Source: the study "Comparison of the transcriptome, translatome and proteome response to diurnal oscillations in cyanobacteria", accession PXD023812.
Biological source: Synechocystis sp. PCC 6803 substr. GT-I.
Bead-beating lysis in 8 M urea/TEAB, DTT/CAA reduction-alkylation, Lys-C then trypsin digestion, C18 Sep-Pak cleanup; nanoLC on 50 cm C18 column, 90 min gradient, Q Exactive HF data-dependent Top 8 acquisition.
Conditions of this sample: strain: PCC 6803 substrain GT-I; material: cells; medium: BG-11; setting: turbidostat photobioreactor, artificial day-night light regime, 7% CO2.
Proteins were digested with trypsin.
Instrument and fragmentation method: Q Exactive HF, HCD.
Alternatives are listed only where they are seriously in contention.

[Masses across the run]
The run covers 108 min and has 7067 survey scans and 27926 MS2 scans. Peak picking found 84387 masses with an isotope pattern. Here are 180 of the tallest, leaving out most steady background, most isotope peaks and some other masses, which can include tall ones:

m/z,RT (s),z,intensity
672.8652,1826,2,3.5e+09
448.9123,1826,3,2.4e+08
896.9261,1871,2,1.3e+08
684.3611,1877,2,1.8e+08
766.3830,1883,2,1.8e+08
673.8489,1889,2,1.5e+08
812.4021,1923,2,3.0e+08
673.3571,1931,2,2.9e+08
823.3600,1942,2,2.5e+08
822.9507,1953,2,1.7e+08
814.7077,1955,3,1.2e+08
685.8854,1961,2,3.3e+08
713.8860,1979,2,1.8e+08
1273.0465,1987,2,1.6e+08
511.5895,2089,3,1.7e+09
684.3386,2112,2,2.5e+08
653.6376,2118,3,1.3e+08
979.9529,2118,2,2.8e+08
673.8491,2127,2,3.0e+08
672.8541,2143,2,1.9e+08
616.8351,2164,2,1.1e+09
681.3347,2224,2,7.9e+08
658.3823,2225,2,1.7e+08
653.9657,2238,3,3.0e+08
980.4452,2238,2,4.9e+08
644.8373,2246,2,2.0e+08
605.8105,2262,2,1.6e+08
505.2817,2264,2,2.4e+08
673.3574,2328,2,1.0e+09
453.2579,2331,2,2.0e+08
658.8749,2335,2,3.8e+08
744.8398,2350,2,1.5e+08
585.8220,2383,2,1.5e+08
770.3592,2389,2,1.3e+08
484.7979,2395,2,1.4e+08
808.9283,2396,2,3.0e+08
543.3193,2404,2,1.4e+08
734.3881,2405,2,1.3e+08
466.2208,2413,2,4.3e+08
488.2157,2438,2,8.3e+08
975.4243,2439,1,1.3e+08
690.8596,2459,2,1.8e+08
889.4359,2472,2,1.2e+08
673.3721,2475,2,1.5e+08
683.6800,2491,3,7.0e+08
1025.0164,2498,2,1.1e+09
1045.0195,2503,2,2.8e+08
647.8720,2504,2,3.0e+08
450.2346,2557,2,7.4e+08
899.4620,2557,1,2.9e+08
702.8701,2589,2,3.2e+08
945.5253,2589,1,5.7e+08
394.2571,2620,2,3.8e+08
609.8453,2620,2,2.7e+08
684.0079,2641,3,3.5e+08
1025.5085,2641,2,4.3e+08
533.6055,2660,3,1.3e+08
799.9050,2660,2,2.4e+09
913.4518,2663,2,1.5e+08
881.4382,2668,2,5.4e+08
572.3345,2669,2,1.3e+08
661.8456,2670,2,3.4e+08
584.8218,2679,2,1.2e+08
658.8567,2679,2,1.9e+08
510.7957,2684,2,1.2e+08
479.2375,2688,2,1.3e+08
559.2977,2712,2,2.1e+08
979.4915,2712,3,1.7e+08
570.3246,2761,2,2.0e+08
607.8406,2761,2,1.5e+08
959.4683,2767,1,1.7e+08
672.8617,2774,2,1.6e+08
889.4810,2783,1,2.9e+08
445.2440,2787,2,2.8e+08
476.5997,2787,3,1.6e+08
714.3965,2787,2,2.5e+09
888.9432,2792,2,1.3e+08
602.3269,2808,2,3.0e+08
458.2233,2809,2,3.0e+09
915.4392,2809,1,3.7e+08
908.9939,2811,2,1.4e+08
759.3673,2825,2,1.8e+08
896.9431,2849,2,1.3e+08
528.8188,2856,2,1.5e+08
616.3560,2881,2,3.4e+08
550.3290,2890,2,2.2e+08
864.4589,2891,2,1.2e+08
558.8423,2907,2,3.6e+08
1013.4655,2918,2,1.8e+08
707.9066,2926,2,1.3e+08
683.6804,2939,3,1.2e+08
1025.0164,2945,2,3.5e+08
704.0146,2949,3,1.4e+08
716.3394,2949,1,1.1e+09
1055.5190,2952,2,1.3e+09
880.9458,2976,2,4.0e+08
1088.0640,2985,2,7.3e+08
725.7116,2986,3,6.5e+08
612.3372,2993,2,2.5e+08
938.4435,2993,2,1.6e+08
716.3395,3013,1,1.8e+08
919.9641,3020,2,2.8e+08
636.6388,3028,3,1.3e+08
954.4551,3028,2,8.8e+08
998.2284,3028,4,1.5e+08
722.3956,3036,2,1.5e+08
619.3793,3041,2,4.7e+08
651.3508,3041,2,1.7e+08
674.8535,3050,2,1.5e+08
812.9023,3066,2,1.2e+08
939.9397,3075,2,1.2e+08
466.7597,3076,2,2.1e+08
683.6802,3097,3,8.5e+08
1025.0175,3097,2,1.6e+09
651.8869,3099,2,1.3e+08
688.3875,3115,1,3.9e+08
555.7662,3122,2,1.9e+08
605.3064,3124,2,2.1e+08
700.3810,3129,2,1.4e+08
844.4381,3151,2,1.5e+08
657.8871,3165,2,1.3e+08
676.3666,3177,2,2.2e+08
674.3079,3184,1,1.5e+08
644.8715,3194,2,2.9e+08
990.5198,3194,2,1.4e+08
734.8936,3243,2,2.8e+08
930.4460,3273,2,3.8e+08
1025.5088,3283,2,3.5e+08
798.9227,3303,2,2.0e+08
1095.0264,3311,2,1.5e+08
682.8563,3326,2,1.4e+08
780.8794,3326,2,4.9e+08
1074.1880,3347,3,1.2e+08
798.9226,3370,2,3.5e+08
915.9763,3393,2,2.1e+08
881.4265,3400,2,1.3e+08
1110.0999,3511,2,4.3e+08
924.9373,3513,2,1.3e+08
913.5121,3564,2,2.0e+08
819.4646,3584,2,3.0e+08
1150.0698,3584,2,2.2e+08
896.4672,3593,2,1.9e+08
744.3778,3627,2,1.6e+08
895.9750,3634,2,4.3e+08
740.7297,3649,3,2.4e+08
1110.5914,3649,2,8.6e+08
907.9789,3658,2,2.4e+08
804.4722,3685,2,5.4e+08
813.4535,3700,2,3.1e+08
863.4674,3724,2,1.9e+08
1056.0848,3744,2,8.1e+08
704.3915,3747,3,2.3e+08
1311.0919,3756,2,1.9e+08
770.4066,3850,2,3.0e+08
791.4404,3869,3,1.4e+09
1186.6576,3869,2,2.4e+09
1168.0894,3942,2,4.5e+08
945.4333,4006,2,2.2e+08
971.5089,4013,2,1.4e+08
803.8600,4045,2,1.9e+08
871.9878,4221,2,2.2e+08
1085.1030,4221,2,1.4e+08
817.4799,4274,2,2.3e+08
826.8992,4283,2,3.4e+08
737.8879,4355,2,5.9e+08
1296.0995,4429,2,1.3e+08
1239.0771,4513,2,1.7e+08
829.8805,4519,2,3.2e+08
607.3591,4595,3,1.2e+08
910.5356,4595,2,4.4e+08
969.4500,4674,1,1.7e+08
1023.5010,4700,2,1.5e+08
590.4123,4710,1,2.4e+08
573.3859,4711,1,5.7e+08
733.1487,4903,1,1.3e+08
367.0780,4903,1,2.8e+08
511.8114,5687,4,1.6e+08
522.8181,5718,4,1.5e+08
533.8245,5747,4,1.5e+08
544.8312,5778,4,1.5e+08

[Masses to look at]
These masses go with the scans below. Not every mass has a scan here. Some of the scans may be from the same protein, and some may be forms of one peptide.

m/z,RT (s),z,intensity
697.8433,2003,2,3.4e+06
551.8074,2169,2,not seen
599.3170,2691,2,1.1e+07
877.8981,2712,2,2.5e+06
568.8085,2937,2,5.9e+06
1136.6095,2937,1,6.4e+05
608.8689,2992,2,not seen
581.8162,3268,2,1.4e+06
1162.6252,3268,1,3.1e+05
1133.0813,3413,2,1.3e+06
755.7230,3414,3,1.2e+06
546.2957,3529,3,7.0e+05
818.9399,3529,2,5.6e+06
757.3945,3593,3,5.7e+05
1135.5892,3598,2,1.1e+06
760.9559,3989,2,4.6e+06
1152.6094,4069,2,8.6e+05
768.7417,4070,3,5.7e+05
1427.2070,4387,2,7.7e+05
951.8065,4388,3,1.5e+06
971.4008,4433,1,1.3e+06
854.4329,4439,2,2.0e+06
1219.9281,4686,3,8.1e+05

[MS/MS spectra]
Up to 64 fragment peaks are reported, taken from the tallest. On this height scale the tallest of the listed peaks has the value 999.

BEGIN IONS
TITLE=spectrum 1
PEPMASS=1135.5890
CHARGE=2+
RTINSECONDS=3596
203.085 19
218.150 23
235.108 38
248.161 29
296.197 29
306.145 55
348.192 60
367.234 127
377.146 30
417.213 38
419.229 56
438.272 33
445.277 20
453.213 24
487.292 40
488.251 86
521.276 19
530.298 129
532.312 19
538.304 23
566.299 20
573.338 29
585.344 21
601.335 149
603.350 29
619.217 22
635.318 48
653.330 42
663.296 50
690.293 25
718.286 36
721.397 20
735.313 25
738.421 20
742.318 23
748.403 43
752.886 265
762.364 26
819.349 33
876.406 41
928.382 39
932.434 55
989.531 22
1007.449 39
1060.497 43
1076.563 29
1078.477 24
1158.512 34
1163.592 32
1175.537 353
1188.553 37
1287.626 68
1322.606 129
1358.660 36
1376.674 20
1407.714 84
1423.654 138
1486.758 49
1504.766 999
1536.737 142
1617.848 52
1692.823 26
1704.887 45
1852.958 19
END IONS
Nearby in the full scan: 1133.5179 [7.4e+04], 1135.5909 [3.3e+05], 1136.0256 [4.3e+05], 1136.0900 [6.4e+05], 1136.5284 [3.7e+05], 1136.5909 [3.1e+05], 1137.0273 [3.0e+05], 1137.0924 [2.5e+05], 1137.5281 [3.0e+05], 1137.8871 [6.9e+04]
Candidate sequences: {"LAYAFSLPPFSSSSEIQGAVAK": "very high"}
Protein: Putative amidase (sll0828, Q55424)
Peak annotations:
m/z 218.150: y2
m/z 235.108: int. AY
m/z 306.145: int. AYA
m/z 348.192: b3
m/z 419.229: b4
m/z 445.277: y5
m/z 453.213: int. AYAF
m/z 538.304: a5
m/z 566.299: b5
m/z 573.338: y6
m/z 635.318: b6-H2O
m/z 653.330: b6
m/z 748.403: b7-H2O
m/z 752.886: y15++
m/z 989.531: y10
m/z 1076.563: y11
m/z 1163.592: y12
m/z 1407.714: y14
m/z 1486.758: y15-H2O
m/z 1504.766: y15
m/z 1617.848: y16
m/z 1704.887: y17

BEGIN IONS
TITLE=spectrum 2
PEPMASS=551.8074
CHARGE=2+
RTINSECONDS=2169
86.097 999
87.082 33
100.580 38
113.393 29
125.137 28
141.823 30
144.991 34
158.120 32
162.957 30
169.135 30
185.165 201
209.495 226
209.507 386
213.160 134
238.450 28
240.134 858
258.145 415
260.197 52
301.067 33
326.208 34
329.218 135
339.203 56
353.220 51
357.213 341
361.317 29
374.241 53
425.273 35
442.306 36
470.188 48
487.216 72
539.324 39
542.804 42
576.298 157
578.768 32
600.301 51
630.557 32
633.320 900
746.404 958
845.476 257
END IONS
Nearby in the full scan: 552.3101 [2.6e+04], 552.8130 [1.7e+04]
Candidate sequences: {"GSLVLGSDNLK": "very high"}
Protein: Uncharacterized oxidoreductase sll0816 (sll0816, P74041)
Peak annotations:
m/z 86.097: imm. L/I
m/z 185.165: int. LV-CO
m/z 213.160: int. LV
m/z 240.134: b3-H2O
m/z 258.145: b3
m/z 260.197: y2
m/z 329.218: a4
m/z 339.203: b4-H2O
m/z 357.213: b4
m/z 374.241: y3
m/z 542.804: prec-H2O++
m/z 576.298: y5
m/z 633.320: y6
m/z 746.404: y7
m/z 845.476: y8

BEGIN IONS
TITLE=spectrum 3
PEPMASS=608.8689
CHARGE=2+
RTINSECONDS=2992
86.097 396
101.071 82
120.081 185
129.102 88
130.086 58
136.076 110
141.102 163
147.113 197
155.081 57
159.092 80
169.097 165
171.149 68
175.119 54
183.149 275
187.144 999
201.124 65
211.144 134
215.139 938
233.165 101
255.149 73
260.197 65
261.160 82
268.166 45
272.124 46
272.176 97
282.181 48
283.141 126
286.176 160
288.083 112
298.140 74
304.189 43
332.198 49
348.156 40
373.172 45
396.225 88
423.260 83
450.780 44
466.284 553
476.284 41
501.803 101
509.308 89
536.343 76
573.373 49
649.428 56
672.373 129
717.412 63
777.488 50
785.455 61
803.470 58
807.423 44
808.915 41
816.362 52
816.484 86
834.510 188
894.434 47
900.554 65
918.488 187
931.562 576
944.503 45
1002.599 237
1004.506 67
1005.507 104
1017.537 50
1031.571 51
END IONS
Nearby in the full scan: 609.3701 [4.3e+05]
Candidate sequences: {"TLAPGQLLYLK": "very high"}
Protein: Antiviral protein (ski2, P74686)
Peak annotations:
m/z 86.097: imm. L/I
m/z 101.071: imm. Q
m/z 129.102: y1-H2O
m/z 130.086: y1-NH3
m/z 136.076: imm. Y
m/z 141.102: int. AP-CO
m/z 147.113: y1
m/z 155.081: int. PG
m/z 169.097: int. AP
m/z 187.144: a2
m/z 215.139: b2
m/z 260.197: y2
m/z 268.166: b3-H2O
m/z 282.181: int. LAP
m/z 283.141: int. PGQ
m/z 286.176: b3
m/z 396.225: int. PGQL
m/z 423.260: y3
m/z 466.284: y8++
m/z 501.803: y9++
m/z 509.308: int. PGQLL
m/z 536.343: y4
m/z 649.428: y5
m/z 672.373: int. PGQLLY
m/z 777.488: y6
m/z 834.510: y7
m/z 931.562: y8
m/z 1002.599: y9

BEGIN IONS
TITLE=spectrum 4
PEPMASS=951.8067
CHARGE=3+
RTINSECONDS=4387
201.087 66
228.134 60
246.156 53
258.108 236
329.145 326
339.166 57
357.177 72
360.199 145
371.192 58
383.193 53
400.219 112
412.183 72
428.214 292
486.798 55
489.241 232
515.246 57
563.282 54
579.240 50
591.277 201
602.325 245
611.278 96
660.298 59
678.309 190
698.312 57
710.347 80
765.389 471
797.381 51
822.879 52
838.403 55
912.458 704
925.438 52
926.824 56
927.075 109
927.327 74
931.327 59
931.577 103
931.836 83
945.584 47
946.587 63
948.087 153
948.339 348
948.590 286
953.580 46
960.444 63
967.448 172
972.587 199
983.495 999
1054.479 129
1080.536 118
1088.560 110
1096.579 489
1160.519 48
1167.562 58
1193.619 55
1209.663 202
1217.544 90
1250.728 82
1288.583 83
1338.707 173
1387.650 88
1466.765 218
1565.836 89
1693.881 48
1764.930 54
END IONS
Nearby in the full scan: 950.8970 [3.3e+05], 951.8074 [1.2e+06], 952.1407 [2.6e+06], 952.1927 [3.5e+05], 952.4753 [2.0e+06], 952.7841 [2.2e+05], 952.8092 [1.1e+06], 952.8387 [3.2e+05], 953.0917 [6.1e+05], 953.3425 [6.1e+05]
Candidate sequences: {"GAEAVYSPEGQAQVQELIAFYLENAR": "very high"}
Protein: LL-diaminopimelate aminotransferase (dapL, Q55828)
Peak annotations:
m/z 201.087: int. AE
m/z 228.134: int. QV
m/z 246.156: y2
m/z 258.108: b3
m/z 329.145: b4
m/z 339.166: int. VQE-H2O
m/z 357.177: int. VQE
m/z 360.199: y3
m/z 371.192: int. QEL
m/z 400.219: a5
m/z 412.183: int. PEGQ
m/z 428.214: b5
m/z 489.241: y4
m/z 563.282: a6
m/z 591.277: b6
m/z 602.325: y5
m/z 611.278: int. PEGQAQ
m/z 660.298: b7-H2O
m/z 678.309: b7
m/z 765.389: y6
m/z 912.458: y7
m/z 983.495: y8
m/z 1088.560: y19++
m/z 1096.579: y9
m/z 1160.519: b12
m/z 1209.663: y10
m/z 1288.583: b13
m/z 1338.707: y11
m/z 1387.650: b14
m/z 1466.765: y12
m/z 1565.836: y13
m/z 1693.881: y14
m/z 1764.930: y15

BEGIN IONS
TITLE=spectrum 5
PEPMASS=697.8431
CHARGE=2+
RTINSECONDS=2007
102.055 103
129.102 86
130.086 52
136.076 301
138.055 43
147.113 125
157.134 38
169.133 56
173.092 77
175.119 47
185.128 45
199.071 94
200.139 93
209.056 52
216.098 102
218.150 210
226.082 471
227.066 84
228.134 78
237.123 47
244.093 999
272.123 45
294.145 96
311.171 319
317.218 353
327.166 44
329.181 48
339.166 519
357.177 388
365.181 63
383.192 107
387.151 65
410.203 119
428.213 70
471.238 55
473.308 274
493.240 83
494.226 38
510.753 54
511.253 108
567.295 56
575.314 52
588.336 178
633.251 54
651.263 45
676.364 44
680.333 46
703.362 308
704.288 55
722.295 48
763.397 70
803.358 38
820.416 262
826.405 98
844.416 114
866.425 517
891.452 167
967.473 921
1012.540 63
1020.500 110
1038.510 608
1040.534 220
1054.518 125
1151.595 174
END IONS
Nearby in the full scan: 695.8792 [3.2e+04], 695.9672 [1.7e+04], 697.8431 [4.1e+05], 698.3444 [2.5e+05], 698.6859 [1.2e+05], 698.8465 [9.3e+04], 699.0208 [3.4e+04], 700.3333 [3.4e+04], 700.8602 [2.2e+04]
Candidate sequences: {"ENLATYDDGVVAK": "very high"}
Protein: Putative amidase (sll0828, Q55424)
Peak annotations:
m/z 102.055: a1
m/z 129.102: y1-H2O
m/z 130.086: y1-NH3
m/z 136.076: imm. Y
m/z 147.113: y1
m/z 157.134: int. LA-CO
m/z 173.092: int. AT
m/z 185.128: int. LA
m/z 200.139: y2-H2O
m/z 216.098: a2
m/z 218.150: y2
m/z 226.082: b2-H2O
m/z 227.066: b2-NH3
m/z 228.134: int. NL
m/z 244.093: b2
m/z 272.123: int. DGV
m/z 317.218: y3
m/z 329.181: a3
m/z 339.166: b3-H2O
m/z 357.177: b3
m/z 387.151: int. DDGV
m/z 410.203: b4-H2O
m/z 428.213: b4
m/z 473.308: y5
m/z 510.753: y10-H2O++
m/z 511.253: b5-H2O
m/z 567.295: y11-H2O++
m/z 588.336: y6
m/z 703.362: y7
m/z 866.425: y8
m/z 967.473: y9
m/z 1020.500: y10-H2O
m/z 1038.510: y10
m/z 1151.595: y11

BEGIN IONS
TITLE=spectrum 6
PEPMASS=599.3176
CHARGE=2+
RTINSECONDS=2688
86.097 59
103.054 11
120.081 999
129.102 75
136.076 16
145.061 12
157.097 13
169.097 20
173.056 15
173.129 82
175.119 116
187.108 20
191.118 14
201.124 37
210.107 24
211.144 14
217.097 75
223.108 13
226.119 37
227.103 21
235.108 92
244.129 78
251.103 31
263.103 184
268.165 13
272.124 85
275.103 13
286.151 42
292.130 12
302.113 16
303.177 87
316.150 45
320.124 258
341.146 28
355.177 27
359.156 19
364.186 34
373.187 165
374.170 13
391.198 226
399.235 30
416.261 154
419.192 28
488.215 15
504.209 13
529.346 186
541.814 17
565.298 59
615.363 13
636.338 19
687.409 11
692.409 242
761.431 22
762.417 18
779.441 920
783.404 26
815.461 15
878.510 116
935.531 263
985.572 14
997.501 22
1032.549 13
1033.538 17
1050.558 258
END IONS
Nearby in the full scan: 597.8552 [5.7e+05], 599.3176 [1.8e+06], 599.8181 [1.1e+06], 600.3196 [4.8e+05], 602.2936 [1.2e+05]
Candidate sequences: {"FN(deam)GVSYIIQR": "very high"}
Protein: LL-diaminopimelate aminotransferase (dapL, Q55828)
Peak annotations:
m/z 86.097: imm. L/I
m/z 120.081: imm. F
m/z 129.102: int. GV-CO
m/z 136.076: imm. Y
m/z 145.061: int. N(deam)G-CO
m/z 157.097: int. GV
m/z 169.097: int. VS-H2O
m/z 173.056: int. N(deam)G
m/z 175.119: y1
m/z 187.108: int. VS
m/z 223.108: int. SY-CO
m/z 226.119: int. GVS-H2O
m/z 235.108: a2
m/z 244.129: int. GVS
m/z 251.103: int. SY
m/z 263.103: b2
m/z 272.124: int. N(deam)GV
m/z 286.151: y2-NH3
m/z 292.130: a3
m/z 302.113: b3-H2O
m/z 303.177: y2
m/z 320.124: b3
m/z 359.156: int. N(deam)GVS
m/z 364.186: int. SYI
m/z 391.198: a4
m/z 399.235: y3-NH3
m/z 416.261: y3
m/z 419.192: b4
m/z 488.215: b5-H2O
m/z 529.346: y4
m/z 692.409: y5
m/z 761.431: y6-H2O
m/z 762.417: y6-NH3
m/z 779.441: y6
m/z 878.510: y7
m/z 935.531: y8
m/z 1032.549: y9-H2O
m/z 1033.538: y9-NH3
m/z 1050.558: y9

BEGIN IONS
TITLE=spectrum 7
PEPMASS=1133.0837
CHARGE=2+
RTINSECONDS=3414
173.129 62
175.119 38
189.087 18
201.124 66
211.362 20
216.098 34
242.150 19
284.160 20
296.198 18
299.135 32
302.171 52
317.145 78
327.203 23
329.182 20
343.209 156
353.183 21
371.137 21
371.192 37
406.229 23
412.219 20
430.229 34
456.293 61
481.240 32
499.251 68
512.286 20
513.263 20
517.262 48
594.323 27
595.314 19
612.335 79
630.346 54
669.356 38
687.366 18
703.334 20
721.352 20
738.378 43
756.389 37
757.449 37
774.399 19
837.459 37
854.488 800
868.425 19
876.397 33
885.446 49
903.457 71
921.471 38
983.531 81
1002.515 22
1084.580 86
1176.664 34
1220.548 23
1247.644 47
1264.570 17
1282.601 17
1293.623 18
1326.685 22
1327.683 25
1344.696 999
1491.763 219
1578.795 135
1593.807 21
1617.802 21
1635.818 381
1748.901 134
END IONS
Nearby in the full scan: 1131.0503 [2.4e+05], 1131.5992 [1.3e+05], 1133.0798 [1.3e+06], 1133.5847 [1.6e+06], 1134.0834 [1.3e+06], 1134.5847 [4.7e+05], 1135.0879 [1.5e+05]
Candidate sequences: {"TVTSQLGSFPYTEPPGFLPAR": "very high"}
Protein: Putative amidase (sll0828, Q55424)
Peak annotations:
m/z 173.129: a2
m/z 175.119: y1
m/z 189.087: int. TS
m/z 201.124: b2
m/z 216.098: int. SQ
m/z 242.150: int. QL
m/z 284.160: b3-H2O
m/z 299.135: int. TSQ-H2O
m/z 302.171: b3
m/z 317.145: int. TSQ
m/z 329.182: int. SQL
m/z 343.209: y3
m/z 371.192: b4-H2O
m/z 430.229: int. TSQL
m/z 456.293: y4
m/z 499.251: b5-H2O
m/z 512.286: int. PPGFL
m/z 517.262: b5
m/z 612.335: b6-H2O
m/z 630.346: b6
m/z 669.356: b7-H2O
m/z 687.366: b7
m/z 756.389: b8-H2O
m/z 774.399: b8
m/z 837.459: y8-NH3
m/z 854.488: y8
m/z 903.457: b9-H2O
m/z 921.471: b9
m/z 983.531: y9
m/z 1084.580: y10
m/z 1247.644: y11
m/z 1326.685: y12-H2O
m/z 1327.683: y12-H2O isotope
m/z 1344.696: y12
m/z 1491.763: y13
m/z 1578.795: y14
m/z 1617.802: y15-H2O
m/z 1635.818: y15
m/z 1748.901: y16

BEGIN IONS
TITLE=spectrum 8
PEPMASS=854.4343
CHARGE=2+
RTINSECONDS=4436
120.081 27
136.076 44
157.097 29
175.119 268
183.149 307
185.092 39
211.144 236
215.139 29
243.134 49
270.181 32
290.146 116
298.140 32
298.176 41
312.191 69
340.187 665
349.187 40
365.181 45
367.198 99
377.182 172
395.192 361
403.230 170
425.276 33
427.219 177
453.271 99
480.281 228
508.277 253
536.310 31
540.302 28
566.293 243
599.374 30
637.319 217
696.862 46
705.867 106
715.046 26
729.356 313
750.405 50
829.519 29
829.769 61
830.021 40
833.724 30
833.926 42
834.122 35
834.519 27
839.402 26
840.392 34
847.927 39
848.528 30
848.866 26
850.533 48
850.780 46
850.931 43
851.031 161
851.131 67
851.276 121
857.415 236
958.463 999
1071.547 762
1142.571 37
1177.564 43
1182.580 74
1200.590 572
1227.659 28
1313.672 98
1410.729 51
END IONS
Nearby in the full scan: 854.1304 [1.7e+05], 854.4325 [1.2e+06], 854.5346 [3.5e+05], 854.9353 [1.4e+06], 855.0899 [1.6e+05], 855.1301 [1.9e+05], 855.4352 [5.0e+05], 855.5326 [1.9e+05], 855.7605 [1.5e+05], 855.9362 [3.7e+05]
Candidate sequences: {"(pyro)-QVSPLEITQYYLDR": "very high"}
Protein: Putative amidase (sll0828, Q55424)
Peak annotations:
m/z 136.076: imm. Y
m/z 157.097: int. SP-CO
m/z 175.119: y1
m/z 183.149: int. PL-CO
m/z 185.092: int. SP
m/z 211.144: int. PL
m/z 215.139: int. IT
m/z 243.134: int. LE
m/z 290.146: y2
m/z 298.140: b3
m/z 298.176: int. SPL
m/z 340.187: int. PLE
m/z 367.198: a4
m/z 377.182: b4-H2O
m/z 395.192: b4
m/z 403.230: y3
m/z 427.219: int. SPLE
m/z 453.271: int. PLEI
m/z 480.281: a5
m/z 508.277: b5
m/z 566.293: y4
m/z 637.319: b6
m/z 696.862: y11-H2O++
m/z 705.867: y11++
m/z 729.356: y5
m/z 750.405: b7
m/z 839.402: y6-H2O
m/z 840.392: y6-NH3
m/z 857.415: y6
m/z 958.463: y7
m/z 1071.547: y8
m/z 1142.571: b10
m/z 1182.580: y9-H2O
m/z 1200.590: y9
m/z 1313.672: y10
m/z 1410.729: y11

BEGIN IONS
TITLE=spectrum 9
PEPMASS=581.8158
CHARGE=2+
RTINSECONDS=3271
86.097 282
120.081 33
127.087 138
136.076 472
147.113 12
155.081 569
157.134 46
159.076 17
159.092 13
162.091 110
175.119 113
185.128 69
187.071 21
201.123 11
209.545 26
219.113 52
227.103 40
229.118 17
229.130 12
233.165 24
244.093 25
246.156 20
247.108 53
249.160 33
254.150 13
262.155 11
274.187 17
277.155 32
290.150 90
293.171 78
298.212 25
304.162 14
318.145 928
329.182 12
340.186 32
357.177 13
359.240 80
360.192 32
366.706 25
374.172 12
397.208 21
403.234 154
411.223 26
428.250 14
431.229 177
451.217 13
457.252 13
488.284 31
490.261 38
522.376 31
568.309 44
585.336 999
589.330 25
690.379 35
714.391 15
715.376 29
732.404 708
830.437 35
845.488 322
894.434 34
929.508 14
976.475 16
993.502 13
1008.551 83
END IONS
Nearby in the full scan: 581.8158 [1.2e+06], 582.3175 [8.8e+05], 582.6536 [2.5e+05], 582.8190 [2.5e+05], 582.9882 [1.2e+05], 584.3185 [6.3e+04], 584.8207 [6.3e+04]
Candidate sequences: {"(+26)-AGYLFPEIAR": "high"}
Protein: LL-diaminopimelate aminotransferase (dapL, Q55828)
Peak annotations:
m/z 86.097: imm. L/I
m/z 120.081: imm. F
m/z 127.087: a2
m/z 136.076: imm. Y
m/z 155.081: b2
m/z 157.134: int. IA-CO
m/z 175.119: y1
m/z 185.128: int. IA
m/z 227.103: int. PE
m/z 229.130: y2-NH3
m/z 246.156: y2
m/z 249.160: int. YL-CO
m/z 277.155: int. YL
m/z 290.150: a3
m/z 293.171: y5++
m/z 318.145: b3
m/z 340.186: int. PEI
m/z 359.240: y3
m/z 366.706: y6++
m/z 374.172: int. FPE
m/z 403.234: a4
m/z 411.223: int. PEIA
m/z 431.229: b4
m/z 488.284: y4
m/z 568.309: y5-NH3
m/z 585.336: y5
m/z 714.391: y6-H2O
m/z 715.376: y6-NH3
m/z 732.404: y6
m/z 845.488: y7
m/z 1008.551: y8

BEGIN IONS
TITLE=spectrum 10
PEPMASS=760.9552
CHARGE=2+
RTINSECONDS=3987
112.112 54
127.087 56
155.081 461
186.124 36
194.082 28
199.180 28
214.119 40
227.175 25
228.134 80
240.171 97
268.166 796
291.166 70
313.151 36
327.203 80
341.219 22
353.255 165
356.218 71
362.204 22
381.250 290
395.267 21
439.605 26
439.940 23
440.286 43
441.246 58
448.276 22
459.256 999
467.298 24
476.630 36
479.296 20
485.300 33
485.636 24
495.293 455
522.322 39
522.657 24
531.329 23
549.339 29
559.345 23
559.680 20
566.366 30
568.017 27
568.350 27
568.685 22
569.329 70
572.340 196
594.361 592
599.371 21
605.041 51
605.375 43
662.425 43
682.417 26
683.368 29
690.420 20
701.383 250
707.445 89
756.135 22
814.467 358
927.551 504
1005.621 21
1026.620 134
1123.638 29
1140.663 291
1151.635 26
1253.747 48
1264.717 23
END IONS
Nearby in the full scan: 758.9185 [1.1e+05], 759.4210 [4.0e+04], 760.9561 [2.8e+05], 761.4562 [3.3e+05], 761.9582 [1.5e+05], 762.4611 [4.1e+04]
Candidate sequences: {"(+26)-AGLINVLIEIPAGSK": "high"}
Protein: Inorganic pyrophosphatase (ppa, P80507)
Peak annotations:
m/z 127.087: a2
m/z 155.081: b2
m/z 186.124: int. NV-CO
m/z 199.180: int. LI-CO
m/z 214.119: int. NV
m/z 227.175: int. LI
m/z 228.134: int. IN
m/z 240.171: a3
m/z 268.166: b3
m/z 291.166: y3
m/z 313.151: int. PAGS
m/z 327.203: int. INV
m/z 341.219: int. LIN
m/z 353.255: a4
m/z 356.218: int. LIE
m/z 362.204: y4
m/z 381.250: b4
m/z 440.286: int. LINV
m/z 441.246: y5-H2O
m/z 459.256: y5
m/z 467.298: a5
m/z 495.293: b5
m/z 566.366: a6
m/z 572.340: y6
m/z 594.361: b6
m/z 683.368: y7-H2O
m/z 690.420: b7-NH3
m/z 701.383: y7
m/z 707.445: b7
m/z 814.467: y8
m/z 927.551: y9
m/z 1026.620: y10
m/z 1123.638: y11-NH3
m/z 1140.663: y11
m/z 1253.747: y12

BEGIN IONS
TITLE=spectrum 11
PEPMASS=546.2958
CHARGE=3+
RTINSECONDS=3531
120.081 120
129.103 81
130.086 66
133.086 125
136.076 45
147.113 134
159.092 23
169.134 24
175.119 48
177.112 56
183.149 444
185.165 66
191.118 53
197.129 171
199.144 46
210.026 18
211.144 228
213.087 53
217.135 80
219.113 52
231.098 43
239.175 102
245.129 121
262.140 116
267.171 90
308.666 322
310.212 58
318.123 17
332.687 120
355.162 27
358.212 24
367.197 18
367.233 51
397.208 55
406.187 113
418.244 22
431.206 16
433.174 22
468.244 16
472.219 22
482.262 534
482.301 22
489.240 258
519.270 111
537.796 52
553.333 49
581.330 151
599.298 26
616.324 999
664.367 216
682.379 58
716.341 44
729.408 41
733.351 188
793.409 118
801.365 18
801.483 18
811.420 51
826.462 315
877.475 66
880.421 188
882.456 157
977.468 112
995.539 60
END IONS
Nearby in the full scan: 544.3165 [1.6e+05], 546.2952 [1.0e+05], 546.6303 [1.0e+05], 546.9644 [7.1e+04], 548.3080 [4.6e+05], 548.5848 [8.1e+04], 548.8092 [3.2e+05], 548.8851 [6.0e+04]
Candidate sequences: {"(+26)-LGIGDVTEPLPLAC(cam)R": "high"}
Protein: LL-diaminopimelate aminotransferase (dapL, Q55828)
Peak annotations:
m/z 169.134: a2
m/z 175.119: y1
m/z 183.149: int. PL-CO
m/z 197.129: b2
m/z 211.144: int. PL
m/z 213.087: int. TE-H2O
m/z 231.098: int. TE
m/z 308.666: y5++
m/z 310.212: b3
m/z 318.123: y2-NH3
m/z 367.233: b4
m/z 406.187: y3
m/z 482.262: b5
m/z 519.270: y4
m/z 553.333: a6
m/z 581.330: b6
m/z 599.298: y5-NH3
m/z 616.324: y5
m/z 664.367: b7-H2O
m/z 682.379: b7
m/z 729.408: y6
m/z 793.409: b8-H2O
m/z 811.420: b8
m/z 826.462: y7

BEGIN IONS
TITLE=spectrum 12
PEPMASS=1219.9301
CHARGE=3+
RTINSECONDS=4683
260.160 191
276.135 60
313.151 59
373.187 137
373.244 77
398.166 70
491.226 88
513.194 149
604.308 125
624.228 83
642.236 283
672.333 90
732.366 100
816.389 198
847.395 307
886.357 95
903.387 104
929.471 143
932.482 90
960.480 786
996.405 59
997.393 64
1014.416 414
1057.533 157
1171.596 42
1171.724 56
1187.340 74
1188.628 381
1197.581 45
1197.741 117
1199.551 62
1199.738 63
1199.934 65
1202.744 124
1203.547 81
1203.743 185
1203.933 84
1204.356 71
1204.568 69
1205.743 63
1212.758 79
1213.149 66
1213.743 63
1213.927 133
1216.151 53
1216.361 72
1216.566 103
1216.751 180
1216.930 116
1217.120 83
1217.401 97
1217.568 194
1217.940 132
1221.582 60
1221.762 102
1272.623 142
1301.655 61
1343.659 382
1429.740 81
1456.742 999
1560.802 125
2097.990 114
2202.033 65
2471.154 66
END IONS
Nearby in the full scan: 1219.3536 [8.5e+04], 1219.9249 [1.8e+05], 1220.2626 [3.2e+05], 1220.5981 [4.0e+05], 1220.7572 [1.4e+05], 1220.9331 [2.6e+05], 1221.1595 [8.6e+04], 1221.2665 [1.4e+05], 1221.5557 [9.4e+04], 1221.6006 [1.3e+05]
Candidate sequences: {"(pyro)-QEIHIQDLPSQALPGDQDEPFQPSLDQFQIQL": "high"}
Protein: Slr1127 protein (slr1127, P72654)
Peak annotations:
m/z 260.160: y2
m/z 276.135: int. FQ
m/z 313.151: int. PSQ
m/z 373.187: int. PFQ
m/z 373.244: y3
m/z 398.166: int. PGDQ
m/z 491.226: b4
m/z 513.194: int. PGDQD
m/z 604.308: b5
m/z 642.236: int. PGDQDE
m/z 672.333: b12++
m/z 732.366: b6
m/z 847.395: b7
m/z 932.482: a8
m/z 960.480: b8
m/z 1057.533: b9
m/z 1171.596: y10-NH3
m/z 1188.628: y10
m/z 1213.927: prec-H2O+++
m/z 1272.623: b11
m/z 1343.659: b12
m/z 1456.742: b13
m/z 1560.802: y13
m/z 2097.990: b19
m/z 2202.033: y19

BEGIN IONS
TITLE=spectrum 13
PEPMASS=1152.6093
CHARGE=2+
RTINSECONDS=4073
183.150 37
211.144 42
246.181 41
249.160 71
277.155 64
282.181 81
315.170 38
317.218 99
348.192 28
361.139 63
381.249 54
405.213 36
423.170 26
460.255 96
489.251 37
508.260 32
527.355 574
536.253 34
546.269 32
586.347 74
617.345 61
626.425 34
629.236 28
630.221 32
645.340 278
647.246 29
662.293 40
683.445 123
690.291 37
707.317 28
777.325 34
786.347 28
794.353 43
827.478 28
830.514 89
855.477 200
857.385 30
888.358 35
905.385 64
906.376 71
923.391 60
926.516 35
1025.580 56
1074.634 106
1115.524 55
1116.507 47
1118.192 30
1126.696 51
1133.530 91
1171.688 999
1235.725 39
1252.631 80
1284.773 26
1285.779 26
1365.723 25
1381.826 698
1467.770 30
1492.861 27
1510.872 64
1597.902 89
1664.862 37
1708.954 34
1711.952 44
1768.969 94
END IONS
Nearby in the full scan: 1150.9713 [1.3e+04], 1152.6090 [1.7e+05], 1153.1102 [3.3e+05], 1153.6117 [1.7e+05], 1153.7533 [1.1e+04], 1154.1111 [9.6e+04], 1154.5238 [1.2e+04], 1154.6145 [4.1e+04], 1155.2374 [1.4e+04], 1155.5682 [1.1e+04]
Candidate sequences: {"YLAGMGNSEPLPPFFGVPIAVK": "very high"}
Protein: Putative amidase (sll0828, Q55424)
Peak annotations:
m/z 183.150: int. PL-CO
m/z 211.144: int. PL
m/z 246.181: y2
m/z 249.160: a2
m/z 277.155: b2
m/z 282.181: int. PIA
m/z 317.218: y3
m/z 348.192: b3
m/z 381.249: int. VPIA
m/z 405.213: b4
m/z 489.251: int. PPFF
m/z 508.260: a5
m/z 527.355: y5
m/z 536.253: b5
m/z 546.269: int. PPFFG
m/z 586.347: y11++
m/z 626.425: y6
m/z 645.340: int. PPFFGV
m/z 683.445: y7
m/z 690.291: b7-NH3
m/z 707.317: b7
m/z 777.325: b8-NH3
m/z 794.353: b8
m/z 830.514: y8
m/z 905.385: b9-H2O
m/z 906.376: b9-NH3
m/z 923.391: b9
m/z 1074.634: y10
m/z 1115.524: b11-H2O
m/z 1116.507: b11-NH3
m/z 1133.530: b11
m/z 1171.688: y11
m/z 1284.773: y12
m/z 1285.779: y12 isotope
m/z 1381.826: y13
m/z 1492.861: y14-H2O
m/z 1510.872: y14
m/z 1597.902: y15
m/z 1711.952: y16
m/z 1768.969: y17

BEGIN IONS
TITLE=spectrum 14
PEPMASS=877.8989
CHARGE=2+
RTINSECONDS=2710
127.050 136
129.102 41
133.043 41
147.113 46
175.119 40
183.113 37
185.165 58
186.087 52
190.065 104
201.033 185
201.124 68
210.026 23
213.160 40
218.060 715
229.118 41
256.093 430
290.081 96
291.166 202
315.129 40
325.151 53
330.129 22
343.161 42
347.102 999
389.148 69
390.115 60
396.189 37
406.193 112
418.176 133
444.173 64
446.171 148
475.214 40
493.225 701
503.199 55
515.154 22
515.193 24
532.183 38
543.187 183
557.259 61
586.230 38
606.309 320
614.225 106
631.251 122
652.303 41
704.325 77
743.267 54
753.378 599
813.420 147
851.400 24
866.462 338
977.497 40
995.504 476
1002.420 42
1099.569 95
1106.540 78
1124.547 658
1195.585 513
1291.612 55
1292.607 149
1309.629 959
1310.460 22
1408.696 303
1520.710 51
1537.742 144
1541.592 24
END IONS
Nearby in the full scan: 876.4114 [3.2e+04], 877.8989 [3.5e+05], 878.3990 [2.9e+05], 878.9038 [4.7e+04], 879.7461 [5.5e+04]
Candidate sequences: {"GC(cam)EVNAEEIFISDGSK": "very high"}
Protein: LL-diaminopimelate aminotransferase (dapL, Q55828)
Peak annotations:
m/z 129.102: y1-H2O
m/z 133.043: imm. C(cam)
m/z 147.113: y1
m/z 183.113: int. IS-H2O
m/z 186.087: int. NA
m/z 190.065: a2
m/z 201.124: int. IS
m/z 218.060: b2
m/z 229.118: int. EV
m/z 290.081: int. C(cam)E
m/z 291.166: y3
m/z 315.129: int. NAE
m/z 325.151: int. EVN-H2O
m/z 330.129: int. AEE
m/z 343.161: int. EVN
m/z 347.102: b3
m/z 389.148: int. C(cam)EV
m/z 406.193: y4
m/z 418.176: a4
m/z 444.173: int. NAEE
m/z 446.171: b4
m/z 475.214: y5-H2O
m/z 493.225: y5
m/z 543.187: b5-NH3
m/z 606.309: y6
m/z 614.225: b6-NH3
m/z 631.251: b6
m/z 743.267: b7-NH3
m/z 753.378: y7
m/z 866.462: y8
m/z 977.497: y9-H2O
m/z 995.504: y9
m/z 1002.420: b9
m/z 1106.540: y10-H2O
m/z 1124.547: y10
m/z 1195.585: y11
m/z 1291.612: y12-H2O
m/z 1292.607: y12-NH3
m/z 1309.629: y12
m/z 1408.696: y13
m/z 1520.710: y14-NH3
m/z 1537.742: y14

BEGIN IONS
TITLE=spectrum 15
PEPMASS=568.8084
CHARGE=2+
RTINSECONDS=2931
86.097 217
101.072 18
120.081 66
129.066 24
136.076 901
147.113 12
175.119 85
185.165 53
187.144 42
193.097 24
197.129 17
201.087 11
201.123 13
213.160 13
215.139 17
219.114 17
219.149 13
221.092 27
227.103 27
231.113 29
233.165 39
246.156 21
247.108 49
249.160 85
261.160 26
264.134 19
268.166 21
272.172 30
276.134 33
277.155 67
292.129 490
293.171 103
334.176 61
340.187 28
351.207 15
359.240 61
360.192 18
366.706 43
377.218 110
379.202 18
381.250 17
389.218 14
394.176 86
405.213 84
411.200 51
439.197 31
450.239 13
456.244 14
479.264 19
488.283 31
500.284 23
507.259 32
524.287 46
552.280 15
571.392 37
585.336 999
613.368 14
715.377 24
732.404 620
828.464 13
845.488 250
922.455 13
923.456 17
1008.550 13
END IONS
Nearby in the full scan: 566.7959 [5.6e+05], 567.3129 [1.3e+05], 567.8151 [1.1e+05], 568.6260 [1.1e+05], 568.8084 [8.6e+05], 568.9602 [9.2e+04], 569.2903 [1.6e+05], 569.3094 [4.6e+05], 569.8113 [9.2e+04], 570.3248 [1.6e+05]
Relative to scan 9, this peptide measures about 26.01 Da lighter. Shared peaks include scan 9's y3, y4, y5, y5++, y6, y6++, y7 and y8. Shifted by that mass: scan 9's b2 to 129.066, b3 to 292.129, b4 to 405.213.
Candidate sequences: {"AGYLFPEIAR": "very high"}
Protein: LL-diaminopimelate aminotransferase (dapL, Q55828)
Peak annotations:
m/z 86.097: imm. L/I
m/z 101.072: a2
m/z 120.081: imm. F
m/z 129.066: b2
m/z 136.076: imm. Y
m/z 175.119: y1
m/z 193.097: int. GY-CO
m/z 221.092: int. GY
m/z 227.103: int. PE
m/z 233.165: int. LF-CO
m/z 246.156: y2
m/z 249.160: int. YL-CO
m/z 261.160: int. LF
m/z 264.134: a3
m/z 277.155: int. YL
m/z 292.129: b3
m/z 293.171: y5++
m/z 334.176: int. GYL
m/z 340.187: int. PEI
m/z 359.240: y3
m/z 366.706: y6++
m/z 377.218: a4
m/z 405.213: b4
m/z 488.283: y4
m/z 524.287: y9-H2O++
m/z 552.280: b5
m/z 585.336: y5
m/z 715.377: y6-NH3
m/z 732.404: y6
m/z 828.464: y7-NH3
m/z 845.488: y7
m/z 1008.550: y8

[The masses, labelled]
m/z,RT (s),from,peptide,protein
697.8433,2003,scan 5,ENLATYDDGVVAK,sll0828
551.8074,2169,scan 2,GSLVLGSDNLK,sll0816
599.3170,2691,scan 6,FN(deam)GVSYIIQR,dapL
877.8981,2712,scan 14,GC(cam)EVNAEEIFISDGSK,dapL
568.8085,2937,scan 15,AGYLFPEIAR,dapL
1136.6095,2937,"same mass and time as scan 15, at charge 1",AGYLFPEIAR,dapL
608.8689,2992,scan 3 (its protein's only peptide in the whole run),TLAPGQLLYLK,ski2 (rests on one peptide)
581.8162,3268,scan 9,(+26)-AGYLFPEIAR,dapL
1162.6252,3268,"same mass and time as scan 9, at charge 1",(+26)-AGYLFPEIAR,dapL
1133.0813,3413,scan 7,TVTSQLGSFPYTEPPGFLPAR,sll0828
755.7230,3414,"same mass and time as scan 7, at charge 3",TVTSQLGSFPYTEPPGFLPAR,sll0828
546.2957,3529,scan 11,(+26)-LGIGDVTEPLPLAC(cam)R,dapL
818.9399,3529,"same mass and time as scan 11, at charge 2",(+26)-LGIGDVTEPLPLAC(cam)R,dapL
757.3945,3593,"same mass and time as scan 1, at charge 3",LAYAFSLPPFSSSSEIQGAVAK,sll0828
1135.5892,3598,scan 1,LAYAFSLPPFSSSSEIQGAVAK,sll0828
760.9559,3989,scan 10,(+26)-AGLINVLIEIPAGSK,ppa
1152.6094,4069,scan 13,YLAGMGNSEPLPPFFGVPIAVK,sll0828
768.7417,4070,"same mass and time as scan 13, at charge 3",YLAGMGNSEPLPPFFGVPIAVK,sll0828
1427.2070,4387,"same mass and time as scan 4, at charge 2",GAEAVYSPEGQAQVQELIAFYLENAR,dapL
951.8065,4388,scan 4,GAEAVYSPEGQAQVQELIAFYLENAR,dapL
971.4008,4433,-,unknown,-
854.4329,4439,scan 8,(pyro)-QVSPLEITQYYLDR,sll0828
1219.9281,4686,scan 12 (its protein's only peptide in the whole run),(pyro)-QEIHIQDLPSQALPGDQDEPFQPSLDQFQIQL,Slr1127 protein (P72654) (rests on one peptide)

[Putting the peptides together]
- Scans 1, 5, 7, 8 and 13: 5 peptides of Putative amidase (sll0828, Q55424). These scans cover residues 58-71, 100-121, 140-152, 164-184 and 303-324 of its 506 residues.
- Scans 4, 6, 9, 11, 14 and 15: 5 peptides of LL-diaminopimelate aminotransferase (dapL, Q55828). These scans cover residues 13-22, 39-53, 94-109 and 291-326 of its 412 residues.